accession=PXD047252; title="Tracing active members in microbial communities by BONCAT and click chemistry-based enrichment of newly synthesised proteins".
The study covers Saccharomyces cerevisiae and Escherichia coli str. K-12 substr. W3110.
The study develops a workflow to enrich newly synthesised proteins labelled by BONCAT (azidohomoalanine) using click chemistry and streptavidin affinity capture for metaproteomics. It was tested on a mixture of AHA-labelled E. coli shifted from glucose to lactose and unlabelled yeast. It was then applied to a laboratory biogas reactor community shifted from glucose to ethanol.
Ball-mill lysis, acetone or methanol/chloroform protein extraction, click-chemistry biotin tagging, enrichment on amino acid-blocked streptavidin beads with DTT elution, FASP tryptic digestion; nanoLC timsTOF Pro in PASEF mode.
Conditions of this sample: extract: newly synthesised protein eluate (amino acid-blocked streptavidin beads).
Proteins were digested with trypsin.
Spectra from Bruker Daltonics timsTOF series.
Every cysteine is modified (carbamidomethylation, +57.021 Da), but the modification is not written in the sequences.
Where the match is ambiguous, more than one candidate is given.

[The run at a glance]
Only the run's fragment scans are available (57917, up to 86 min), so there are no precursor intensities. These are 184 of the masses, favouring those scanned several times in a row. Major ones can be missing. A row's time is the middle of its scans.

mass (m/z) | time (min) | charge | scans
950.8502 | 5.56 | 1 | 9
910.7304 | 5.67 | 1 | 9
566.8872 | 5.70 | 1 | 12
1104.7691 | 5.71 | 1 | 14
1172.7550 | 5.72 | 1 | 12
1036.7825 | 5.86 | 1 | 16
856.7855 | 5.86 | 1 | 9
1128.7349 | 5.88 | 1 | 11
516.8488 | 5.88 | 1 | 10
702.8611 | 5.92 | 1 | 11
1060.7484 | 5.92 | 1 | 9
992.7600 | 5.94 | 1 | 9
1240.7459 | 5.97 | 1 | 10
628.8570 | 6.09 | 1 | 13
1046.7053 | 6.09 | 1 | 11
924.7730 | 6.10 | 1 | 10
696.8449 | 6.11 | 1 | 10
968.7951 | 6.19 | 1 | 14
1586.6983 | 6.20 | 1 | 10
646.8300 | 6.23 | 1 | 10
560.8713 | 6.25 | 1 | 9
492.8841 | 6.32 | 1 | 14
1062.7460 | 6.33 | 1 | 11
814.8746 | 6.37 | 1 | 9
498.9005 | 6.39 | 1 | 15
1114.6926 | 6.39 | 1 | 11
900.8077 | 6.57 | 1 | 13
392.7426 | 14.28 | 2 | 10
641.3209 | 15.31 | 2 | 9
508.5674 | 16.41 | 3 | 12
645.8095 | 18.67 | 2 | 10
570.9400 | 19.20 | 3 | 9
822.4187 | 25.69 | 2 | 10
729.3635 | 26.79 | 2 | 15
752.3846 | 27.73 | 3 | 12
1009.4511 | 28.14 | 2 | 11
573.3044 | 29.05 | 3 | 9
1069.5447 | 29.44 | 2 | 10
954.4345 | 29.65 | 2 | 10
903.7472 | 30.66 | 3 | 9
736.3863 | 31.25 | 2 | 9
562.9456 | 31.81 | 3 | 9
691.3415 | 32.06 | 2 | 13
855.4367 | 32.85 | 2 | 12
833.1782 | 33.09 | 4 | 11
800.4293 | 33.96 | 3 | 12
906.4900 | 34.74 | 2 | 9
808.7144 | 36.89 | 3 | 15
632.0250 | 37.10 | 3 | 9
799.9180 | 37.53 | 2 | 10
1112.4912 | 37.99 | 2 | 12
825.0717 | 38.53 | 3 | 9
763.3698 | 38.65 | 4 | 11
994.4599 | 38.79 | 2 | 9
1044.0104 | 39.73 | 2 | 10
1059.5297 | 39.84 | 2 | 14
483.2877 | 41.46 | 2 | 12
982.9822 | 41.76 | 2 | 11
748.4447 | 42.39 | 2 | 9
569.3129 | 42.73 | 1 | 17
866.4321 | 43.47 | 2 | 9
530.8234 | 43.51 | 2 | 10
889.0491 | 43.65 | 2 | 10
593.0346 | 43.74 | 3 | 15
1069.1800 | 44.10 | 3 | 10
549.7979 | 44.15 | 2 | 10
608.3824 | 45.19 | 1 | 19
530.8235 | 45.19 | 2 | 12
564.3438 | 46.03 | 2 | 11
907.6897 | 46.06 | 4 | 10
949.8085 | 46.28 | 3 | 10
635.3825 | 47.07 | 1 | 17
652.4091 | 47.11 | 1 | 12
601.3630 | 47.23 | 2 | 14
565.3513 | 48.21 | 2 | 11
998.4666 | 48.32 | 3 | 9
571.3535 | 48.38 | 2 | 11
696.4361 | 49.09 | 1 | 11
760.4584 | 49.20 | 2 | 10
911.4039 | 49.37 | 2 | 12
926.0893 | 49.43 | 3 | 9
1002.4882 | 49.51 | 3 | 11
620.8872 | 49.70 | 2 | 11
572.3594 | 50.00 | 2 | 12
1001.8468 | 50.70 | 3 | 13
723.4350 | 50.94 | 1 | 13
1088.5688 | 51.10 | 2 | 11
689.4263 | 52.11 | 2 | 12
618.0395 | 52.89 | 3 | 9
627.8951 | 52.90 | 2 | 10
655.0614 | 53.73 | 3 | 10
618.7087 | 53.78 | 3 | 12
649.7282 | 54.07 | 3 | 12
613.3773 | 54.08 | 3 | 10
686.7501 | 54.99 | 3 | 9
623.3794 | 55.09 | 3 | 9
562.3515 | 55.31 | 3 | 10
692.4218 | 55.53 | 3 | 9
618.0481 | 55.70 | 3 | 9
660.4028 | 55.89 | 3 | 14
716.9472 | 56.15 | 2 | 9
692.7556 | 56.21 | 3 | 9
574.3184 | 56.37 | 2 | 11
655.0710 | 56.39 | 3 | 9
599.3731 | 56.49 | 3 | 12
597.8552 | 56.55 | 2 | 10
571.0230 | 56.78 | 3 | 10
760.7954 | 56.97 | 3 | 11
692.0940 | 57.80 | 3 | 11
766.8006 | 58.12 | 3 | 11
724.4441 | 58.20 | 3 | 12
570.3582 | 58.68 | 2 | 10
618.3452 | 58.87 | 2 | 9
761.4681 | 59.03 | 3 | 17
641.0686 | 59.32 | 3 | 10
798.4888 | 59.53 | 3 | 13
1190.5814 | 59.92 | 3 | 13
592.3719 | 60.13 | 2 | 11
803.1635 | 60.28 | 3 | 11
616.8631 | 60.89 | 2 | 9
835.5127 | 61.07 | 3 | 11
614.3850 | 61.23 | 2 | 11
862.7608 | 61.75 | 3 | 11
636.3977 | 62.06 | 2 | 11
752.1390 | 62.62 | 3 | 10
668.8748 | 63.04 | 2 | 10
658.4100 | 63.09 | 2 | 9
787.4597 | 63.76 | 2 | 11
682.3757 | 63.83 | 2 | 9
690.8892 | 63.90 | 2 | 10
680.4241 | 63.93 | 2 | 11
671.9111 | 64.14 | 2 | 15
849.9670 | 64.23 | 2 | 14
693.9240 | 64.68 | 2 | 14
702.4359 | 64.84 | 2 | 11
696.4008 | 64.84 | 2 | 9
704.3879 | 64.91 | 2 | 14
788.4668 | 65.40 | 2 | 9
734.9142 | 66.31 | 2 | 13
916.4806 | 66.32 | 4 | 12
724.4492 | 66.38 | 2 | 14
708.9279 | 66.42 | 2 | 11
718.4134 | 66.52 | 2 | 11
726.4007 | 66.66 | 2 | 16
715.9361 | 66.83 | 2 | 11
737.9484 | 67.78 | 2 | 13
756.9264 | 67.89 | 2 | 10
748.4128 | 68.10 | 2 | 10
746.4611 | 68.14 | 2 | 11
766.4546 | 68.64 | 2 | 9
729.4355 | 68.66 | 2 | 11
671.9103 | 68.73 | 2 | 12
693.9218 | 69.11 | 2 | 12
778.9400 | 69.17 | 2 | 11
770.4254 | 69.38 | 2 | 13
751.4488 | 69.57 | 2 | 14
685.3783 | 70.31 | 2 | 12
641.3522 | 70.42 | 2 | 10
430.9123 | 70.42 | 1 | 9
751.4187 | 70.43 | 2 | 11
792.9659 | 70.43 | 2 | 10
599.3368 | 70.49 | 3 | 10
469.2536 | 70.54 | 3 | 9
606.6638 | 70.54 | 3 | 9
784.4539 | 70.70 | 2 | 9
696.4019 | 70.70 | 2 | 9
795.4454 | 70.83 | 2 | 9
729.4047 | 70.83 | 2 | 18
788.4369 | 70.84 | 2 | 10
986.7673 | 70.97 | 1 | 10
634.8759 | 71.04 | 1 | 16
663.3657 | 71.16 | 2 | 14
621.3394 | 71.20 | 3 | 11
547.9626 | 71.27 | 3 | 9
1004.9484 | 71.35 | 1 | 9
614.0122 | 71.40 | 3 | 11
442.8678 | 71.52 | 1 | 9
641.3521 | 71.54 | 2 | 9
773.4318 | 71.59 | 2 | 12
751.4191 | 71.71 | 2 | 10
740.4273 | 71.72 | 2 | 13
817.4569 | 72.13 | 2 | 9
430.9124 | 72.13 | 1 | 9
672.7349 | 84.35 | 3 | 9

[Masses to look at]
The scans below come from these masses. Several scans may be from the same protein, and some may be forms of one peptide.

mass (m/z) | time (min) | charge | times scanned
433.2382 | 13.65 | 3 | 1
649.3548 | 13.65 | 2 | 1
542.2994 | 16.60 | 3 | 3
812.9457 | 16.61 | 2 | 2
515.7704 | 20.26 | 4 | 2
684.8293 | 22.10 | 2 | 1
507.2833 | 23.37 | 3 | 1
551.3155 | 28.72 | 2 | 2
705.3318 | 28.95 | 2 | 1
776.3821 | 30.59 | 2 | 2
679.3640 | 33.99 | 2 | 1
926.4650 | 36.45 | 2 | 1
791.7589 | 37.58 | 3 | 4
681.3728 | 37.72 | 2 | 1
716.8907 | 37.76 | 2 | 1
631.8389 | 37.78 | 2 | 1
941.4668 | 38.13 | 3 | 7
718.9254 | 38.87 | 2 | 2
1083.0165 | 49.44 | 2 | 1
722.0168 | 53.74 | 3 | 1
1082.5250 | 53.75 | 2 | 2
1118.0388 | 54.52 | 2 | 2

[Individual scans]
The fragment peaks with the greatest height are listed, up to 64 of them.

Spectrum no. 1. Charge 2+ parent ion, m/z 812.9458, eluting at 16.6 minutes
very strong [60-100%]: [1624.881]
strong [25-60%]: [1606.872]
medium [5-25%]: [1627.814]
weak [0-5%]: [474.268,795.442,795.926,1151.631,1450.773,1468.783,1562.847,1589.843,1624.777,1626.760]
Interpretation: VQTARPNRIN(+0.98)GEIR
Confidence in the match: 50%
Protein: Translation initiation factor IF-3 (infC, P0A709), if the peptide is right
Explained peaks: y4 474.268, b10 1151.631, b13 1450.773, precursor 1624.881

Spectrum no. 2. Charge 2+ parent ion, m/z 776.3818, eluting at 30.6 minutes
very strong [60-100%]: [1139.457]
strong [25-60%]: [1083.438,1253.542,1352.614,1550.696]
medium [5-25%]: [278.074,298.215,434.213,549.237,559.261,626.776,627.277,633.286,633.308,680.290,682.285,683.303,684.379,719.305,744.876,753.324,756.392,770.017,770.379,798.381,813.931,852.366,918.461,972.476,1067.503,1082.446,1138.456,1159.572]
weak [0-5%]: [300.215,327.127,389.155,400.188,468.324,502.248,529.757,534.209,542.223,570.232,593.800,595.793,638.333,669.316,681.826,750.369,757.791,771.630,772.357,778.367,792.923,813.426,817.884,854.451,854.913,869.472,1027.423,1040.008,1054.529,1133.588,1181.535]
Interpretation: no confident match
Part of the spectrum fits: VVVLGGGDTAMDCVR/2 at m/z 774.88, with b3 298.215, y5 680.290, y7 852.366, b10 869.472, y11 1138.456

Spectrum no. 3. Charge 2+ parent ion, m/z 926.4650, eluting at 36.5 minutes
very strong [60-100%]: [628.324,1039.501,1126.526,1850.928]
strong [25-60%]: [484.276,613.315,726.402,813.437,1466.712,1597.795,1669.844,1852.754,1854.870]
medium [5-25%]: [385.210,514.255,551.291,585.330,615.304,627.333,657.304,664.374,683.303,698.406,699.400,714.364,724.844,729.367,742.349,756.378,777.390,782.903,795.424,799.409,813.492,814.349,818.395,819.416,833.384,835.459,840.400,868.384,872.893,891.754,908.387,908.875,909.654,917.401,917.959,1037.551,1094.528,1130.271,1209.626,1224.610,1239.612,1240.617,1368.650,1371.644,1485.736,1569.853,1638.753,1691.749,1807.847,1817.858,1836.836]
Interpretation: GVDLVEISPNAEPPVCR
Confidence in the match: 90%
Protein: Translation initiation factor IF-3 (infC, P0A709)
Explained peaks: b4 385.210, b5 484.276, b6 613.315, y5 628.324, a7 698.406, b7 726.402, b8-H2O 795.424, b8 813.437, precursor-NH3++ 917.959, y9 1039.501, y10 1126.526, b12 1224.610, y11 1239.612, y11 iso1 1240.617, y12 1368.650

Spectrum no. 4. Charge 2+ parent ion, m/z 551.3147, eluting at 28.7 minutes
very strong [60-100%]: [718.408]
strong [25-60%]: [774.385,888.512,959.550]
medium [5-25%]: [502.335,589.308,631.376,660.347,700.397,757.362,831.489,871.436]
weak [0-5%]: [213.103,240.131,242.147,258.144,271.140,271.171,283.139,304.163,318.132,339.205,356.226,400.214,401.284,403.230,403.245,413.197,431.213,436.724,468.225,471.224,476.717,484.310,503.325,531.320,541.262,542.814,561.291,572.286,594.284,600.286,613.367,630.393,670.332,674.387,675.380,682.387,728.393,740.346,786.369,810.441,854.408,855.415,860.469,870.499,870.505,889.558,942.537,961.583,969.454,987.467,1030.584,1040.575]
Interpretation: AAAGISETLLR
Confidence in the match: 99%
Protein: Cystathionine gamma-synthase (metB, P00935)
Explained peaks: int(GIS-H2O) 240.131, int(AGI) 242.147, int(GIS) 258.144, b4 271.140, y3 401.284, int(ISET) 431.213, y4 502.335, y5-H2O 613.367, y5 631.376, y6-H2O 700.397, y6 718.408, y7 831.489, y8-H2O 870.505, y8 888.512, y9 959.550, y10 1030.584
Apparently also in the isolation window: IDPNAWVER/2 at m/z 550.28, with y2 304.163, y3 403.230, y4 589.308, y5 660.347, y6 774.385, y7 871.436

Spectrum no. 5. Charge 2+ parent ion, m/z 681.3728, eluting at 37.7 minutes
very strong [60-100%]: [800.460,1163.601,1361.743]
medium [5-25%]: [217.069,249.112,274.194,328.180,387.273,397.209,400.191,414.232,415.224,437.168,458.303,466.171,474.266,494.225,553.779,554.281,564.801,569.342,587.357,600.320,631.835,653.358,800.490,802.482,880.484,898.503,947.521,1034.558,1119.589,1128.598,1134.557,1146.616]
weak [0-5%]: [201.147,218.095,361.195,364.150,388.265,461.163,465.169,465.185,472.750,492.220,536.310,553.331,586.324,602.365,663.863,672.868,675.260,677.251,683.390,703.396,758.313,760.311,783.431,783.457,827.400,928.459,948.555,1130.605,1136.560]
Interpretation: VVESFPTKIEGR
Confidence in the match: 99%
Protein: Translation initiation factor IF-3 (infC, P0A709)
Explained peaks: int(ESF) 364.150, b4-H2O 397.209, b4 415.224, y4 474.266, y5 602.365, y11++ 631.835, precursor-NH3++ 672.868, y6 703.396, y7-NH3 783.431, y7 800.460, y8 947.521, y9 1034.558, b10 1130.605, y10 1163.601, precursor 1361.743

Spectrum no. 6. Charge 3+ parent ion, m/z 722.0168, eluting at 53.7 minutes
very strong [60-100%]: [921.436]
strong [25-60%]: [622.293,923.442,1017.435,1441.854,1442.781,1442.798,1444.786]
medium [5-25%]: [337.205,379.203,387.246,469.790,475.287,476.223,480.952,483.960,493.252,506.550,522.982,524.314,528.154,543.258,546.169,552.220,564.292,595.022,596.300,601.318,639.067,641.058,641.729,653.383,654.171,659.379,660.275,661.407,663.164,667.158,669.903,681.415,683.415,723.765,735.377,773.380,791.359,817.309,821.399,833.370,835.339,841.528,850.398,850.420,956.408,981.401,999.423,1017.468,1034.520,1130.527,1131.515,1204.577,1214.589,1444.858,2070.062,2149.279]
Interpretation: ISTGIEDGEDLIADLENGFR
Confidence in the match: 99%
Protein: Cystathionine gamma-synthase (metB, P00935)
Explained peaks: y3 379.203, y4-NH3 476.223, y4 493.252, b6 601.318, y5 622.293, y6 735.377, b8 773.380, y7-NH3 833.370, y7 850.398, y8 921.436, y17-NH3++ 923.442, b10-H2O 999.423, b10 1017.435, y19-NH3++ 1017.468, y9 1034.520, b11 1130.527

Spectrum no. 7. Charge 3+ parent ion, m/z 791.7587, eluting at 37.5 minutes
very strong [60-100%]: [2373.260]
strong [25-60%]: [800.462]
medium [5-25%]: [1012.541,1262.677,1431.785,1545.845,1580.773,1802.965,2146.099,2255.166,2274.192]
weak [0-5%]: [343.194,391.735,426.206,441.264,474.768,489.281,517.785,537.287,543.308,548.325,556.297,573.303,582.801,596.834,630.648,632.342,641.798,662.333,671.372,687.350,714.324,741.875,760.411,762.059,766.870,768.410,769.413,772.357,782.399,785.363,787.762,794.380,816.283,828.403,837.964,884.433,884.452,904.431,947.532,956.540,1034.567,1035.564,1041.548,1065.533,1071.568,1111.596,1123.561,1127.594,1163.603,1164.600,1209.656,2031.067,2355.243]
Compared with scan 5, this peptide measures about 1011.52 Da heavier. Shared peaks include scan 5's y7, y8, y9 and y10.
Interpretation: VKDDLQELAVVESFPTKIEGR
Confidence in the match: 99%
Protein: Translation initiation factor IF-3 (infC, P0A709)
Explained peaks: b3 343.194, y7-H2O++ 391.735, y9++ 517.785, b10++ 556.297, y10-H2O++ 573.303, b11-H2O++ 596.834, y7 800.462, b7 828.403, y15++ 837.964, y8 947.532, b9 1012.541, y9 1034.567, b19++ 1071.568, b10 1111.596, y10 1163.603, y10 iso1 1164.600, y11 1262.677, y14 1545.845, y16 1802.965, y18 2031.067, y19 2146.099, y20 2274.192, precursor 2373.260

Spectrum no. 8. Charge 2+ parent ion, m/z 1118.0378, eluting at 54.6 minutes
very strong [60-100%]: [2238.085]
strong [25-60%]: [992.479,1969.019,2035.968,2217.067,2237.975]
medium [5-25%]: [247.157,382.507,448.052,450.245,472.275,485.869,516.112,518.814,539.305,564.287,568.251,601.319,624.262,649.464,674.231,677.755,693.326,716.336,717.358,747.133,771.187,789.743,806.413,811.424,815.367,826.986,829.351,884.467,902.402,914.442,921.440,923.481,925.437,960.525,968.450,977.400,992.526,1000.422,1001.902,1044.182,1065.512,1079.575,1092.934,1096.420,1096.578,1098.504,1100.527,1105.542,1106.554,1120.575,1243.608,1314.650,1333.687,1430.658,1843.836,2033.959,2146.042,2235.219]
Relative to scan 6, this peptide measures about 71.03 Da heavier. The peaks in common include scan 6's b6. Shifted by that mass: that scan's y3 to 450.245 (y4 here), y4 to 564.287 (y5 here), y5 to 693.326 (y6 here), y6 to 806.413 (y7 here), y7 to 921.440 (y8 here).
Interpretation: ISTGIEDGEDLIADLENGFRA
Confidence in the match: 99%
Protein: Cystathionine gamma-synthase (metB, P00935)
Explained peaks: y4 450.245, b5 472.275, y5 564.287, b6 601.319, y6 693.326, b7 716.336, y7 806.413, b9 902.402, y8 921.440, y9 992.479, y10 1105.542, b12 1243.608, b13 1314.650, y12 1333.687, b20 2146.042

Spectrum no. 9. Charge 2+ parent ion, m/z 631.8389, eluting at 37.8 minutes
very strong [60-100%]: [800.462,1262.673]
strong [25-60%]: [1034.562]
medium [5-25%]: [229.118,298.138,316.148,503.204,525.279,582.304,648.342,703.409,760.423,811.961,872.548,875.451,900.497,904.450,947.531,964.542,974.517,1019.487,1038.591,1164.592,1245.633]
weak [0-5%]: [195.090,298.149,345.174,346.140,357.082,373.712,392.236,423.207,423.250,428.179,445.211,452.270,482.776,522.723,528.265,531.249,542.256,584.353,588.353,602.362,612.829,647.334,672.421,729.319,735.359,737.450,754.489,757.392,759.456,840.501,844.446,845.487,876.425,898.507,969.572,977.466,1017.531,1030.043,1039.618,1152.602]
Against scan 5, this peptide measures about 99.07 Da lighter. The peaks in common include scan 5's y5, y6, y7, y8 and y9. Moved by the same mass, divided by the ion's charge: that scan's b4 to 316.148 (b3 here), y11++ to 582.304 (y10++ here).
Interpretation: VESFPTKIEGR
Confidence in the match: 99%
Protein: Translation initiation factor IF-3 (infC, P0A709)
Explained peaks: b2 229.118, b3-H2O 298.138, b3 316.148, b4-H2O 445.211, b5-H2O 542.256, y10++ 582.304, y5-H2O 584.353, y5 602.362, y6 703.409, y7 800.462, y8 947.531, y9-NH3 1017.531, y9 1034.562, precursor 1262.673

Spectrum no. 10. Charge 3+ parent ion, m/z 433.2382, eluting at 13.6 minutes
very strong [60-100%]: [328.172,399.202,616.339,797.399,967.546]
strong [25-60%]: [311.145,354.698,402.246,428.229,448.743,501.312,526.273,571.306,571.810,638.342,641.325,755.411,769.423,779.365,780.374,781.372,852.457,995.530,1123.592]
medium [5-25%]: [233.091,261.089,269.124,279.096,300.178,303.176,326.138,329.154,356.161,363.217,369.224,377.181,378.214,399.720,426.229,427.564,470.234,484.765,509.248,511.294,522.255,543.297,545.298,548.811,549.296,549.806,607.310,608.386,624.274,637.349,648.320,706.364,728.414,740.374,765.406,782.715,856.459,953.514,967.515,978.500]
Interpretation: RGNPTRDVVQR
Confidence in the match: 99%
Protein: Cystathionine gamma-synthase (metB, P00935)
Explained peaks: int(GNP) 269.124, a3 300.178, y2 303.176, b3-NH3 311.145, b3 328.172, y6-NH3++ 378.214, b7++ 399.202, y3 402.246, precursor-NH3+++ 427.564, int(PTRD) 470.234, y4 501.312, b5-NH3 509.248, b5 526.273, y10++ 571.306, y10++ iso1 571.810, y5 616.339, y6-NH3 755.411, b7-NH3 780.374, b7 797.399, y7-NH3 856.459, y8-NH3 953.514, a9 967.546, b9-NH3 978.500, b9 995.530, b10 1123.592

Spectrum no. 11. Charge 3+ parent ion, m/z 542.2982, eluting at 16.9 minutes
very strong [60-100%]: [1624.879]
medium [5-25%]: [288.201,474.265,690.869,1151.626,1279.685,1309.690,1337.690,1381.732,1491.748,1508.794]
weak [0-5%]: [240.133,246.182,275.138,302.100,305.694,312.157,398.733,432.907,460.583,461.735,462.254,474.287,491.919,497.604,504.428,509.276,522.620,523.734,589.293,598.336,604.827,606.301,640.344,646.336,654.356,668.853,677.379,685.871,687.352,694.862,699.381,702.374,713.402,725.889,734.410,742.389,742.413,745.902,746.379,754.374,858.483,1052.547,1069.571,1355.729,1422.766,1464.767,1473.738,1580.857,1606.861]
Interpretation: VQTARPNRIN(+0.98)GEIR
Confidence in the match: 99%
Protein: Translation initiation factor IF-3 (infC, P0A709)
Explained peaks: y2 288.201, int(N(+0.98)GE) 302.100, b3-NH3 312.157, y11+++ 432.907, b8++ 462.254, y4 474.265, y13+++ 509.276, y5 589.293, b11++ 604.827, y11-NH3++ 640.344, y12-NH3++ 690.869, y12++ 699.381, y6 702.374, b13++ 725.889, y7 858.483, y9-NH3 1052.547, y9 1069.571, b10 1151.626, y11-NH3 1279.685, a12 1309.690, b12 1337.690, y13-NH3 1508.794, precursor 1624.879

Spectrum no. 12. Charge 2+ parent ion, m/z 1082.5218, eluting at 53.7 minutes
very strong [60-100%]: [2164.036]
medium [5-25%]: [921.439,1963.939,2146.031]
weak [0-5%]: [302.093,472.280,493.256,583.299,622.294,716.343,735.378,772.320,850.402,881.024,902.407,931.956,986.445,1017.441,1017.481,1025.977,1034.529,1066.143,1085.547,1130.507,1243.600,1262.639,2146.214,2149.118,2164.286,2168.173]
The same neutral mass as scan 6, in a different charge state and at about the same time. Shared peaks include scan 6's b10, b11, y4, y5, y6, y7, y8 and y9.
Interpretation: ISTGIEDGEDLIADLENGFR
Confidence in the match: 99%
Protein: Cystathionine gamma-synthase (metB, P00935)
Explained peaks: b5 472.280, y4 493.256, b6-H2O 583.299, y5 622.294, b7 716.343, y6 735.378, y7 850.402, b9 902.407, y8 921.439, y17++ 931.956, b10 1017.441, y9-NH3 1017.481, y19++ 1025.977, y9 1034.529, b11 1130.507, b12 1243.600, y11 1262.639, y18 1963.939, precursor 2164.036

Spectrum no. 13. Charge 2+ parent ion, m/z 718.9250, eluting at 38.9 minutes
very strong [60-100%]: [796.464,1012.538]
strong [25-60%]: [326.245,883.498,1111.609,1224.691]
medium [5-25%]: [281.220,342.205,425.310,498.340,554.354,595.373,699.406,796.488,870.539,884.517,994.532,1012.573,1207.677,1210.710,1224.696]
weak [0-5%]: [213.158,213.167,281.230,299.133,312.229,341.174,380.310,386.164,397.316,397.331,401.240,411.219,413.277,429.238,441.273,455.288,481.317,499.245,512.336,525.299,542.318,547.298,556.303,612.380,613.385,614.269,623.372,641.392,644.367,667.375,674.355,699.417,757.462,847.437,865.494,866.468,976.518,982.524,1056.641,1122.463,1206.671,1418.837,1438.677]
Interpretation: LVLVESPSNPLLR
Confidence in the match: 99%
Protein: Cystathionine gamma-synthase (metB, P00935)
Explained peaks: b2 213.158, int(PSN) 299.133, int(VLV) 312.229, b3 326.245, int(SPSN) 386.164, a4 397.316, b4 425.310, int(VLVE) 441.273, y4-NH3 481.317, y4 498.340, y10-H2O++ 547.298, b5 554.354, y10++ 556.303, y5 612.380, b6-H2O 623.372, b6 641.392, y6 699.417, y7 796.464, y8-H2O 865.494, y8-NH3 866.468, y8 883.498, y9-H2O 994.532, y9 1012.538, y10 1111.609, y11-H2O 1206.671, y11-NH3 1207.677, y11 1224.696

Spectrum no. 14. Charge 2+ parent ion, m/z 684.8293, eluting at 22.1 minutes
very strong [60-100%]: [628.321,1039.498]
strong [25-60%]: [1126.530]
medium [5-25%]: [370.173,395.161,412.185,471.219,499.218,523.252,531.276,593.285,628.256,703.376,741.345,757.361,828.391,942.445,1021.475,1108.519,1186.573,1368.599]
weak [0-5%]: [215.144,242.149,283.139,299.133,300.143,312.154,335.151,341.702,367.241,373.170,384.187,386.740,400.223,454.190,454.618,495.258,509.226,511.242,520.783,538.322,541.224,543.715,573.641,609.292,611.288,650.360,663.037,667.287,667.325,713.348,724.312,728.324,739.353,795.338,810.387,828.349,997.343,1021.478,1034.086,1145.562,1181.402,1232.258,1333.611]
Against scan 3, the neutral mass is about 483.27 Da lighter. Recurring here: that scan's y5, y9 and y10. Moved by the same mass: scan 3's b12 to 741.345 (b7 here).
Interpretation: EISPNAEPPVCR
Confidence in the match: 99%
Protein: Translation initiation factor IF-3 (infC, P0A709)
Explained peaks: int(PNA) 283.139, int(SPN) 299.133, b3-H2O 312.154, y2 335.151, int(SPNA) 370.173, int(PNAE) 412.185, y9-H2O++ 511.242, b5-H2O 523.252, y4 531.276, y5-NH3 611.288, y5 628.321, a7 713.348, b7-NH3 724.312, y6-H2O 739.353, b7 741.345, y6 757.361, y7-H2O 810.387, y7 828.391, y8 942.445, y9-H2O 1021.478, y9 1039.498, y10-H2O 1108.519, y10 1126.530

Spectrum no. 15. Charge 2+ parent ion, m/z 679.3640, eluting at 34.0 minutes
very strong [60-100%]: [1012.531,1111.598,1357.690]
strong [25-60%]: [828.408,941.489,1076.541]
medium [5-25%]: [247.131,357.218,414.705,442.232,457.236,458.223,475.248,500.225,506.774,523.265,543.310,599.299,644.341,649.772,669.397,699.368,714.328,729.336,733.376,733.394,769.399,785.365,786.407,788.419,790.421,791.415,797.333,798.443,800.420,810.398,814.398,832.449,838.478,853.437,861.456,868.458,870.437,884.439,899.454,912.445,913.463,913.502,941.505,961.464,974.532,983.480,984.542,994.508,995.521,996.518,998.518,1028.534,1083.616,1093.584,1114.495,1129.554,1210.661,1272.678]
Against scan 7, this peptide measures about 1015.54 Da lighter. Shared peaks include that scan's b7, b9 and b10. Shifted by that mass: that scan's y11 to 247.131 (y2 here).
Interpretation: VKDDLQELAVVE
Confidence in the match: 99%
Protein: Translation initiation factor IF-3 (infC, P0A709)
Explained peaks: y2 247.131, b7++ 414.705, int(QELA) 442.232, b4 458.223, b9++ 506.774, b6 699.368, y7-H2O 769.399, b7-H2O 810.398, b7 828.408, a8 913.502, b8 941.489, b9-H2O 994.508, b9-NH3 995.521, b9-NH3 iso1 996.518, y9-NH3 998.518, b9 1012.531, b10-H2O 1093.584, b10 1111.598, b11 1210.661

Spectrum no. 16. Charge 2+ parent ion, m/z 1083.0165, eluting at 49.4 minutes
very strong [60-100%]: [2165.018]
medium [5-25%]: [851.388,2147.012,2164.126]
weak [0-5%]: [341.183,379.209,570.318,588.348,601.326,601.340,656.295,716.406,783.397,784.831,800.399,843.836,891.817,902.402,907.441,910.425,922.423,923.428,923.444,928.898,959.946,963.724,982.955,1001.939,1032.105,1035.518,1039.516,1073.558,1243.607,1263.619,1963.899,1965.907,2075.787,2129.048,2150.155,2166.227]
Relative to scan 12, the neutral mass is about 0.99 Da heavier. Recurring here: that scan's b9 and b12. Shifted by that mass: scan 12's y7 to 851.388, y8 to 922.423, y9 to 1035.518, y11 to 1263.619.
Interpretation: ISTGIEDGEDLIADLEN(+0.98)GFR
Confidence in the match: 85%
Protein: Cystathionine gamma-synthase (metB, P00935)
Explained peaks: b4-H2O 341.183, y3 379.209, b6 601.326, y7 851.388, b9 902.402, y8 922.423, y17-H2O++ 923.428, y18++ 982.955, y9 1035.518, b12 1243.607, y11 1263.619, precursor 2165.018

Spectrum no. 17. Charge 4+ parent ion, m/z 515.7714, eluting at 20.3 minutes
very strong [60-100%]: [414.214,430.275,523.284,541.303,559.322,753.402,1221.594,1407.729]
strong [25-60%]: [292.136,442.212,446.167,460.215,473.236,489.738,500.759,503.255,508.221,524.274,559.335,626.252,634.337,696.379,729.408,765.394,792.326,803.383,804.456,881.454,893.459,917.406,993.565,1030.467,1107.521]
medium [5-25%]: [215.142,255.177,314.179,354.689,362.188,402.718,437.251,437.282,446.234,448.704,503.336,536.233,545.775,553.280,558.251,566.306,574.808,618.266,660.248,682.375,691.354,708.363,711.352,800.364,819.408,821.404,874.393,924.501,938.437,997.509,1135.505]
Interpretation: KLYHPSLPENQGHEIAAR
Confidence in the match: 90%
Protein: Cystathionine gamma-synthase (metB, P00935)
Explained peaks: b6-H2O++ 354.689, int(LYH) 414.214, y4 430.275, y9-NH3++ 489.738, int(PSLPE) 524.274, y5-H2O 541.303, y5 559.322, y6 696.379, y13++ 711.352, y7 753.402, y15-H2O++ 819.408, y8 881.454, y10-NH3 1107.521, y11 1221.594

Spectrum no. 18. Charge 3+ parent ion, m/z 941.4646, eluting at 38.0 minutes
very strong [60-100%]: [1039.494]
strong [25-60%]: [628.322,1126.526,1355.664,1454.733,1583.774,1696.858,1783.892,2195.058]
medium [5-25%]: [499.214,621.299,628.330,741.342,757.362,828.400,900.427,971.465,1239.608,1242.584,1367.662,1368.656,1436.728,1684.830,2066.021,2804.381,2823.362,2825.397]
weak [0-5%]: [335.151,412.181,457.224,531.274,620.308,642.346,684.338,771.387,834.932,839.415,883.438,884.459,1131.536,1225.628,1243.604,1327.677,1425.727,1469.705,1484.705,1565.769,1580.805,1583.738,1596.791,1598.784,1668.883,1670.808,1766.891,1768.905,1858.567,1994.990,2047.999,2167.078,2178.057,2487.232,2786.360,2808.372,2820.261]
Relative to scan 3, the neutral mass is about 970.46 Da heavier. Shared peaks include scan 3's y5, y9, y10, y11 and y12. Shifted by that mass: that scan's b4 to 1355.664 (b13 here), b5 to 1454.733 (b14 here), b6 to 1583.774 (b15 here), b7 to 1696.858 (b16 here), b8 to 1783.892 (b17 here).
Interpretation: EALEKAEEAGVDLVEISPNAEPPVCR
Confidence in the match: 99%
Protein: Translation initiation factor IF-3 (infC, P0A709)
Explained peaks: y2 335.151, int(PNAE) 412.181, y4 531.274, y11++ 620.308, y5 628.322, b6 642.346, y6 757.362, b7 771.387, y7 828.400, y15-H2O++ 839.415, b17-H2O++ 883.438, b8 900.427, b9 971.465, y9 1039.494, y10 1126.526, y11 1239.608, b12 1242.584, a13 1327.677, b13 1355.664, y12 1368.656, b14-H2O 1436.728, b14 1454.733, b15-H2O 1565.769, y14 1580.805, b15 1583.774, b16 1696.858, b17 1783.892, b19 1994.990, b20-H2O 2047.999, b20 2066.021, a21 2167.078, b21 2195.058

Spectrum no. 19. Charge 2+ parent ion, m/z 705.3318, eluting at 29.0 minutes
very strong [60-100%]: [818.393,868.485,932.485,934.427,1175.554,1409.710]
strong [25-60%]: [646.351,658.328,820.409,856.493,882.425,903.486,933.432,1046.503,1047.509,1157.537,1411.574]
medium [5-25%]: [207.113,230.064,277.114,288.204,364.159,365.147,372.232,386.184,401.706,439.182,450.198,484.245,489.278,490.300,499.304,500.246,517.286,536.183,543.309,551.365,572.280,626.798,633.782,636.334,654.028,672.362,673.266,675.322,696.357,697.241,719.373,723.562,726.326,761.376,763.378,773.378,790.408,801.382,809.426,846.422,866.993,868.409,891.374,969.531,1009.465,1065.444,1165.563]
Interpretation: SFELDGDEQTLR
Confidence in the match: 99%
Protein: Cystathionine gamma-synthase (metB, P00935)
Explained peaks: a2 207.113, y2 288.204, y4-H2O 499.304, y5 646.351, y6 761.376, y7-NH3 801.382, y7 818.393, y8 933.432, y9 1046.503, y9 iso1 1047.509, y10-H2O 1157.537, y10 1175.554

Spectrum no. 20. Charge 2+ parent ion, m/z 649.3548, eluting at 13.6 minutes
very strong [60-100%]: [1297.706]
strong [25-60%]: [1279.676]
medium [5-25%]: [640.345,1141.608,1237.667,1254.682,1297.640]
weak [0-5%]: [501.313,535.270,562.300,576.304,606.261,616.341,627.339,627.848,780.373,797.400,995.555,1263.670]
Same neutral mass as scan 10, in a different charge state and at about the same time. Recurring here: that scan's b7, y4 and y5.
Interpretation: RGNPTRDVVQR
Confidence in the match: 99%
Protein: Cystathionine gamma-synthase (metB, P00935)
Explained peaks: y4 501.313, b10++ 562.300, y5 616.341, b7-NH3 780.373, b7 797.400, y10 1141.608, precursor 1297.706

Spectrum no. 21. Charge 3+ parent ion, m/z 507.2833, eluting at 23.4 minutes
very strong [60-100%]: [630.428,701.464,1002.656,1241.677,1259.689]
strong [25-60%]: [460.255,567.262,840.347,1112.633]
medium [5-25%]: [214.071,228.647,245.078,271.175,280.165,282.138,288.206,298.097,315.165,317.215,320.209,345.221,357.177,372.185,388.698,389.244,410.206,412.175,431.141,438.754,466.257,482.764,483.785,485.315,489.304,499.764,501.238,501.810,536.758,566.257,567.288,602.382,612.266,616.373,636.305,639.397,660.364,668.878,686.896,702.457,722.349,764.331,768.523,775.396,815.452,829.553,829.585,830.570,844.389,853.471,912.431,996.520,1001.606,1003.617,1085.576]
Interpretation: FLEEGDKAKITLR
Confidence in the match: 99%
Protein: Translation initiation factor IF-3 (infC, P0A709)
Explained peaks: y2-NH3 271.175, y2 288.206, int(DKA) 315.165, b3-H2O 372.185, y3 389.244, b7++ 410.206, int(EEGD) 431.141, y4-NH3 485.315, b4-H2O 501.238, y5 630.428, y12++ 686.896, y6 701.464, y7 829.553, y9 1001.606, y10-H2O 1112.633, y11-H2O 1241.677, y11 1259.689

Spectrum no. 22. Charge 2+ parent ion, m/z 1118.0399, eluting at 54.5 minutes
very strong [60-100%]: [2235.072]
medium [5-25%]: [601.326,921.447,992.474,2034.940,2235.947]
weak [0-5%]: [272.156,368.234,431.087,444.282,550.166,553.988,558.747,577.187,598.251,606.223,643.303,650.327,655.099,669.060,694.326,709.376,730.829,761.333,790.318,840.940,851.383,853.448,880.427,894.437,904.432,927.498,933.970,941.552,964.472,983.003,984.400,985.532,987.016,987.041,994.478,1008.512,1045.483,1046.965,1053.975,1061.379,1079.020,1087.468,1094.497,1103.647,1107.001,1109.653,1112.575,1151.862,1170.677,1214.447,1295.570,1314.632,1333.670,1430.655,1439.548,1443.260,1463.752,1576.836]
Same precursor as scan 8 and at about the same time. Shared peaks include that scan's b6, b13, y8, y9 and y12.
Interpretation: ISTGIEDGEDLIADLENGFRA
Confidence in the match: 80%
Protein: Cystathionine gamma-synthase (metB, P00935), if the peptide is right
Explained peaks: b6 601.326, y8-NH3 904.432, y8 921.447, y9 992.474, b13 1314.632, y12 1333.670, y19 2034.940, precursor 2235.072

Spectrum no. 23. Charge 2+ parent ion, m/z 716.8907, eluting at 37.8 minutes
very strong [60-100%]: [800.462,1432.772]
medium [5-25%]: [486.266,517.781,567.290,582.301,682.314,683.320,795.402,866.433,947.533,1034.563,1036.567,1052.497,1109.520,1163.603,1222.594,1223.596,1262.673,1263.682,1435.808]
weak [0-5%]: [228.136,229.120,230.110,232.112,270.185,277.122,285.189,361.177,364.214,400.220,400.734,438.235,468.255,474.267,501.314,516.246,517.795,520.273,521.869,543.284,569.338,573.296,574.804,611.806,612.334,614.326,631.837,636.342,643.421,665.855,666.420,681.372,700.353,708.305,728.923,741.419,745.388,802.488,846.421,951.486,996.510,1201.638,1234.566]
Compared with scan 5, the neutral mass is about 71.04 Da heavier. Recurring here: scan 5's y4, y7, y8, y9, y10 and y11++. Moved by the same mass: that scan's b10 to 1201.638 (b11 here).
Interpretation: AVVESFPTKIEGR
Confidence in the match: 99%
Protein: Translation initiation factor IF-3 (infC, P0A709)
Explained peaks: b3 270.185, y3 361.177, y7++ 400.734, y4 474.267, y9++ 517.781, y10-H2O++ 573.296, y10++ 582.301, y11++ 631.837, y12++ 681.372, y7 800.462, y8 947.533, y9 1034.563, y10 1163.603, b11 1201.638, y11 1262.673, precursor 1432.772

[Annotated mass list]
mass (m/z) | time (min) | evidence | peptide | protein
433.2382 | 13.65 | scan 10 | RGNPTRDVVQR | metB
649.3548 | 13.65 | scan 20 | RGNPTRDVVQR | metB
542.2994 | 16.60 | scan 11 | VQTARPNRIN(+0.98)GEIR | infC
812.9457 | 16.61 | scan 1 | VQTARPNRIN(+0.98)GEIR (uncertain) | infC, if the peptide is right
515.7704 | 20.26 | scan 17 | KLYHPSLPENQGHEIAAR | metB
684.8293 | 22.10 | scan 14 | EISPNAEPPVCR | infC
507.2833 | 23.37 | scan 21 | FLEEGDKAKITLR | infC
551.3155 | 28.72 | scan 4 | AAAGISETLLR | metB
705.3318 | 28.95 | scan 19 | SFELDGDEQTLR | metB
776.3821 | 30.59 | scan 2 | unlabelled | -
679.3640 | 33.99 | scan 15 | VKDDLQELAVVE | infC
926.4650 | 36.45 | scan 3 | GVDLVEISPNAEPPVCR | infC
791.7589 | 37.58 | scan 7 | VKDDLQELAVVESFPTKIEGR | infC
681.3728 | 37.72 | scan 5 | VVESFPTKIEGR | infC
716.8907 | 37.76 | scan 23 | AVVESFPTKIEGR | infC
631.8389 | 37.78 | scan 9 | VESFPTKIEGR | infC
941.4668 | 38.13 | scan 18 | EALEKAEEAGVDLVEISPNAEPPVCR | infC
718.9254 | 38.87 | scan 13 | LVLVESPSNPLLR | metB
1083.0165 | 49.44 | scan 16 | ISTGIEDGEDLIADLEN(+0.98)GFR | metB
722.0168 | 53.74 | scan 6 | ISTGIEDGEDLIADLENGFR | metB
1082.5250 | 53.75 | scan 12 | ISTGIEDGEDLIADLENGFR | metB
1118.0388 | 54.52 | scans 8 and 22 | ISTGIEDGEDLIADLENGFRA | metB

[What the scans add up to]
- Scans 3, 5, 7, 9, 11, 14, 15, 18, 21 and 23: 10 peptides of Translation initiation factor IF-3 (infC, P0A709). These scans cover residues 7-20, 41-66, 117-129 and 148-168 of its 180 residues. Scan 1 may belong here too.
- Scans 4, 6, 8, 10, 12, 13, 16, 17, 19 and 20: 7 peptides of Cystathionine gamma-synthase (metB, P00935). These scans cover residues 49-59, 140-152, 274-291, 301-312 and 351-382 of its 386 residues. Scan 22 may belong here too.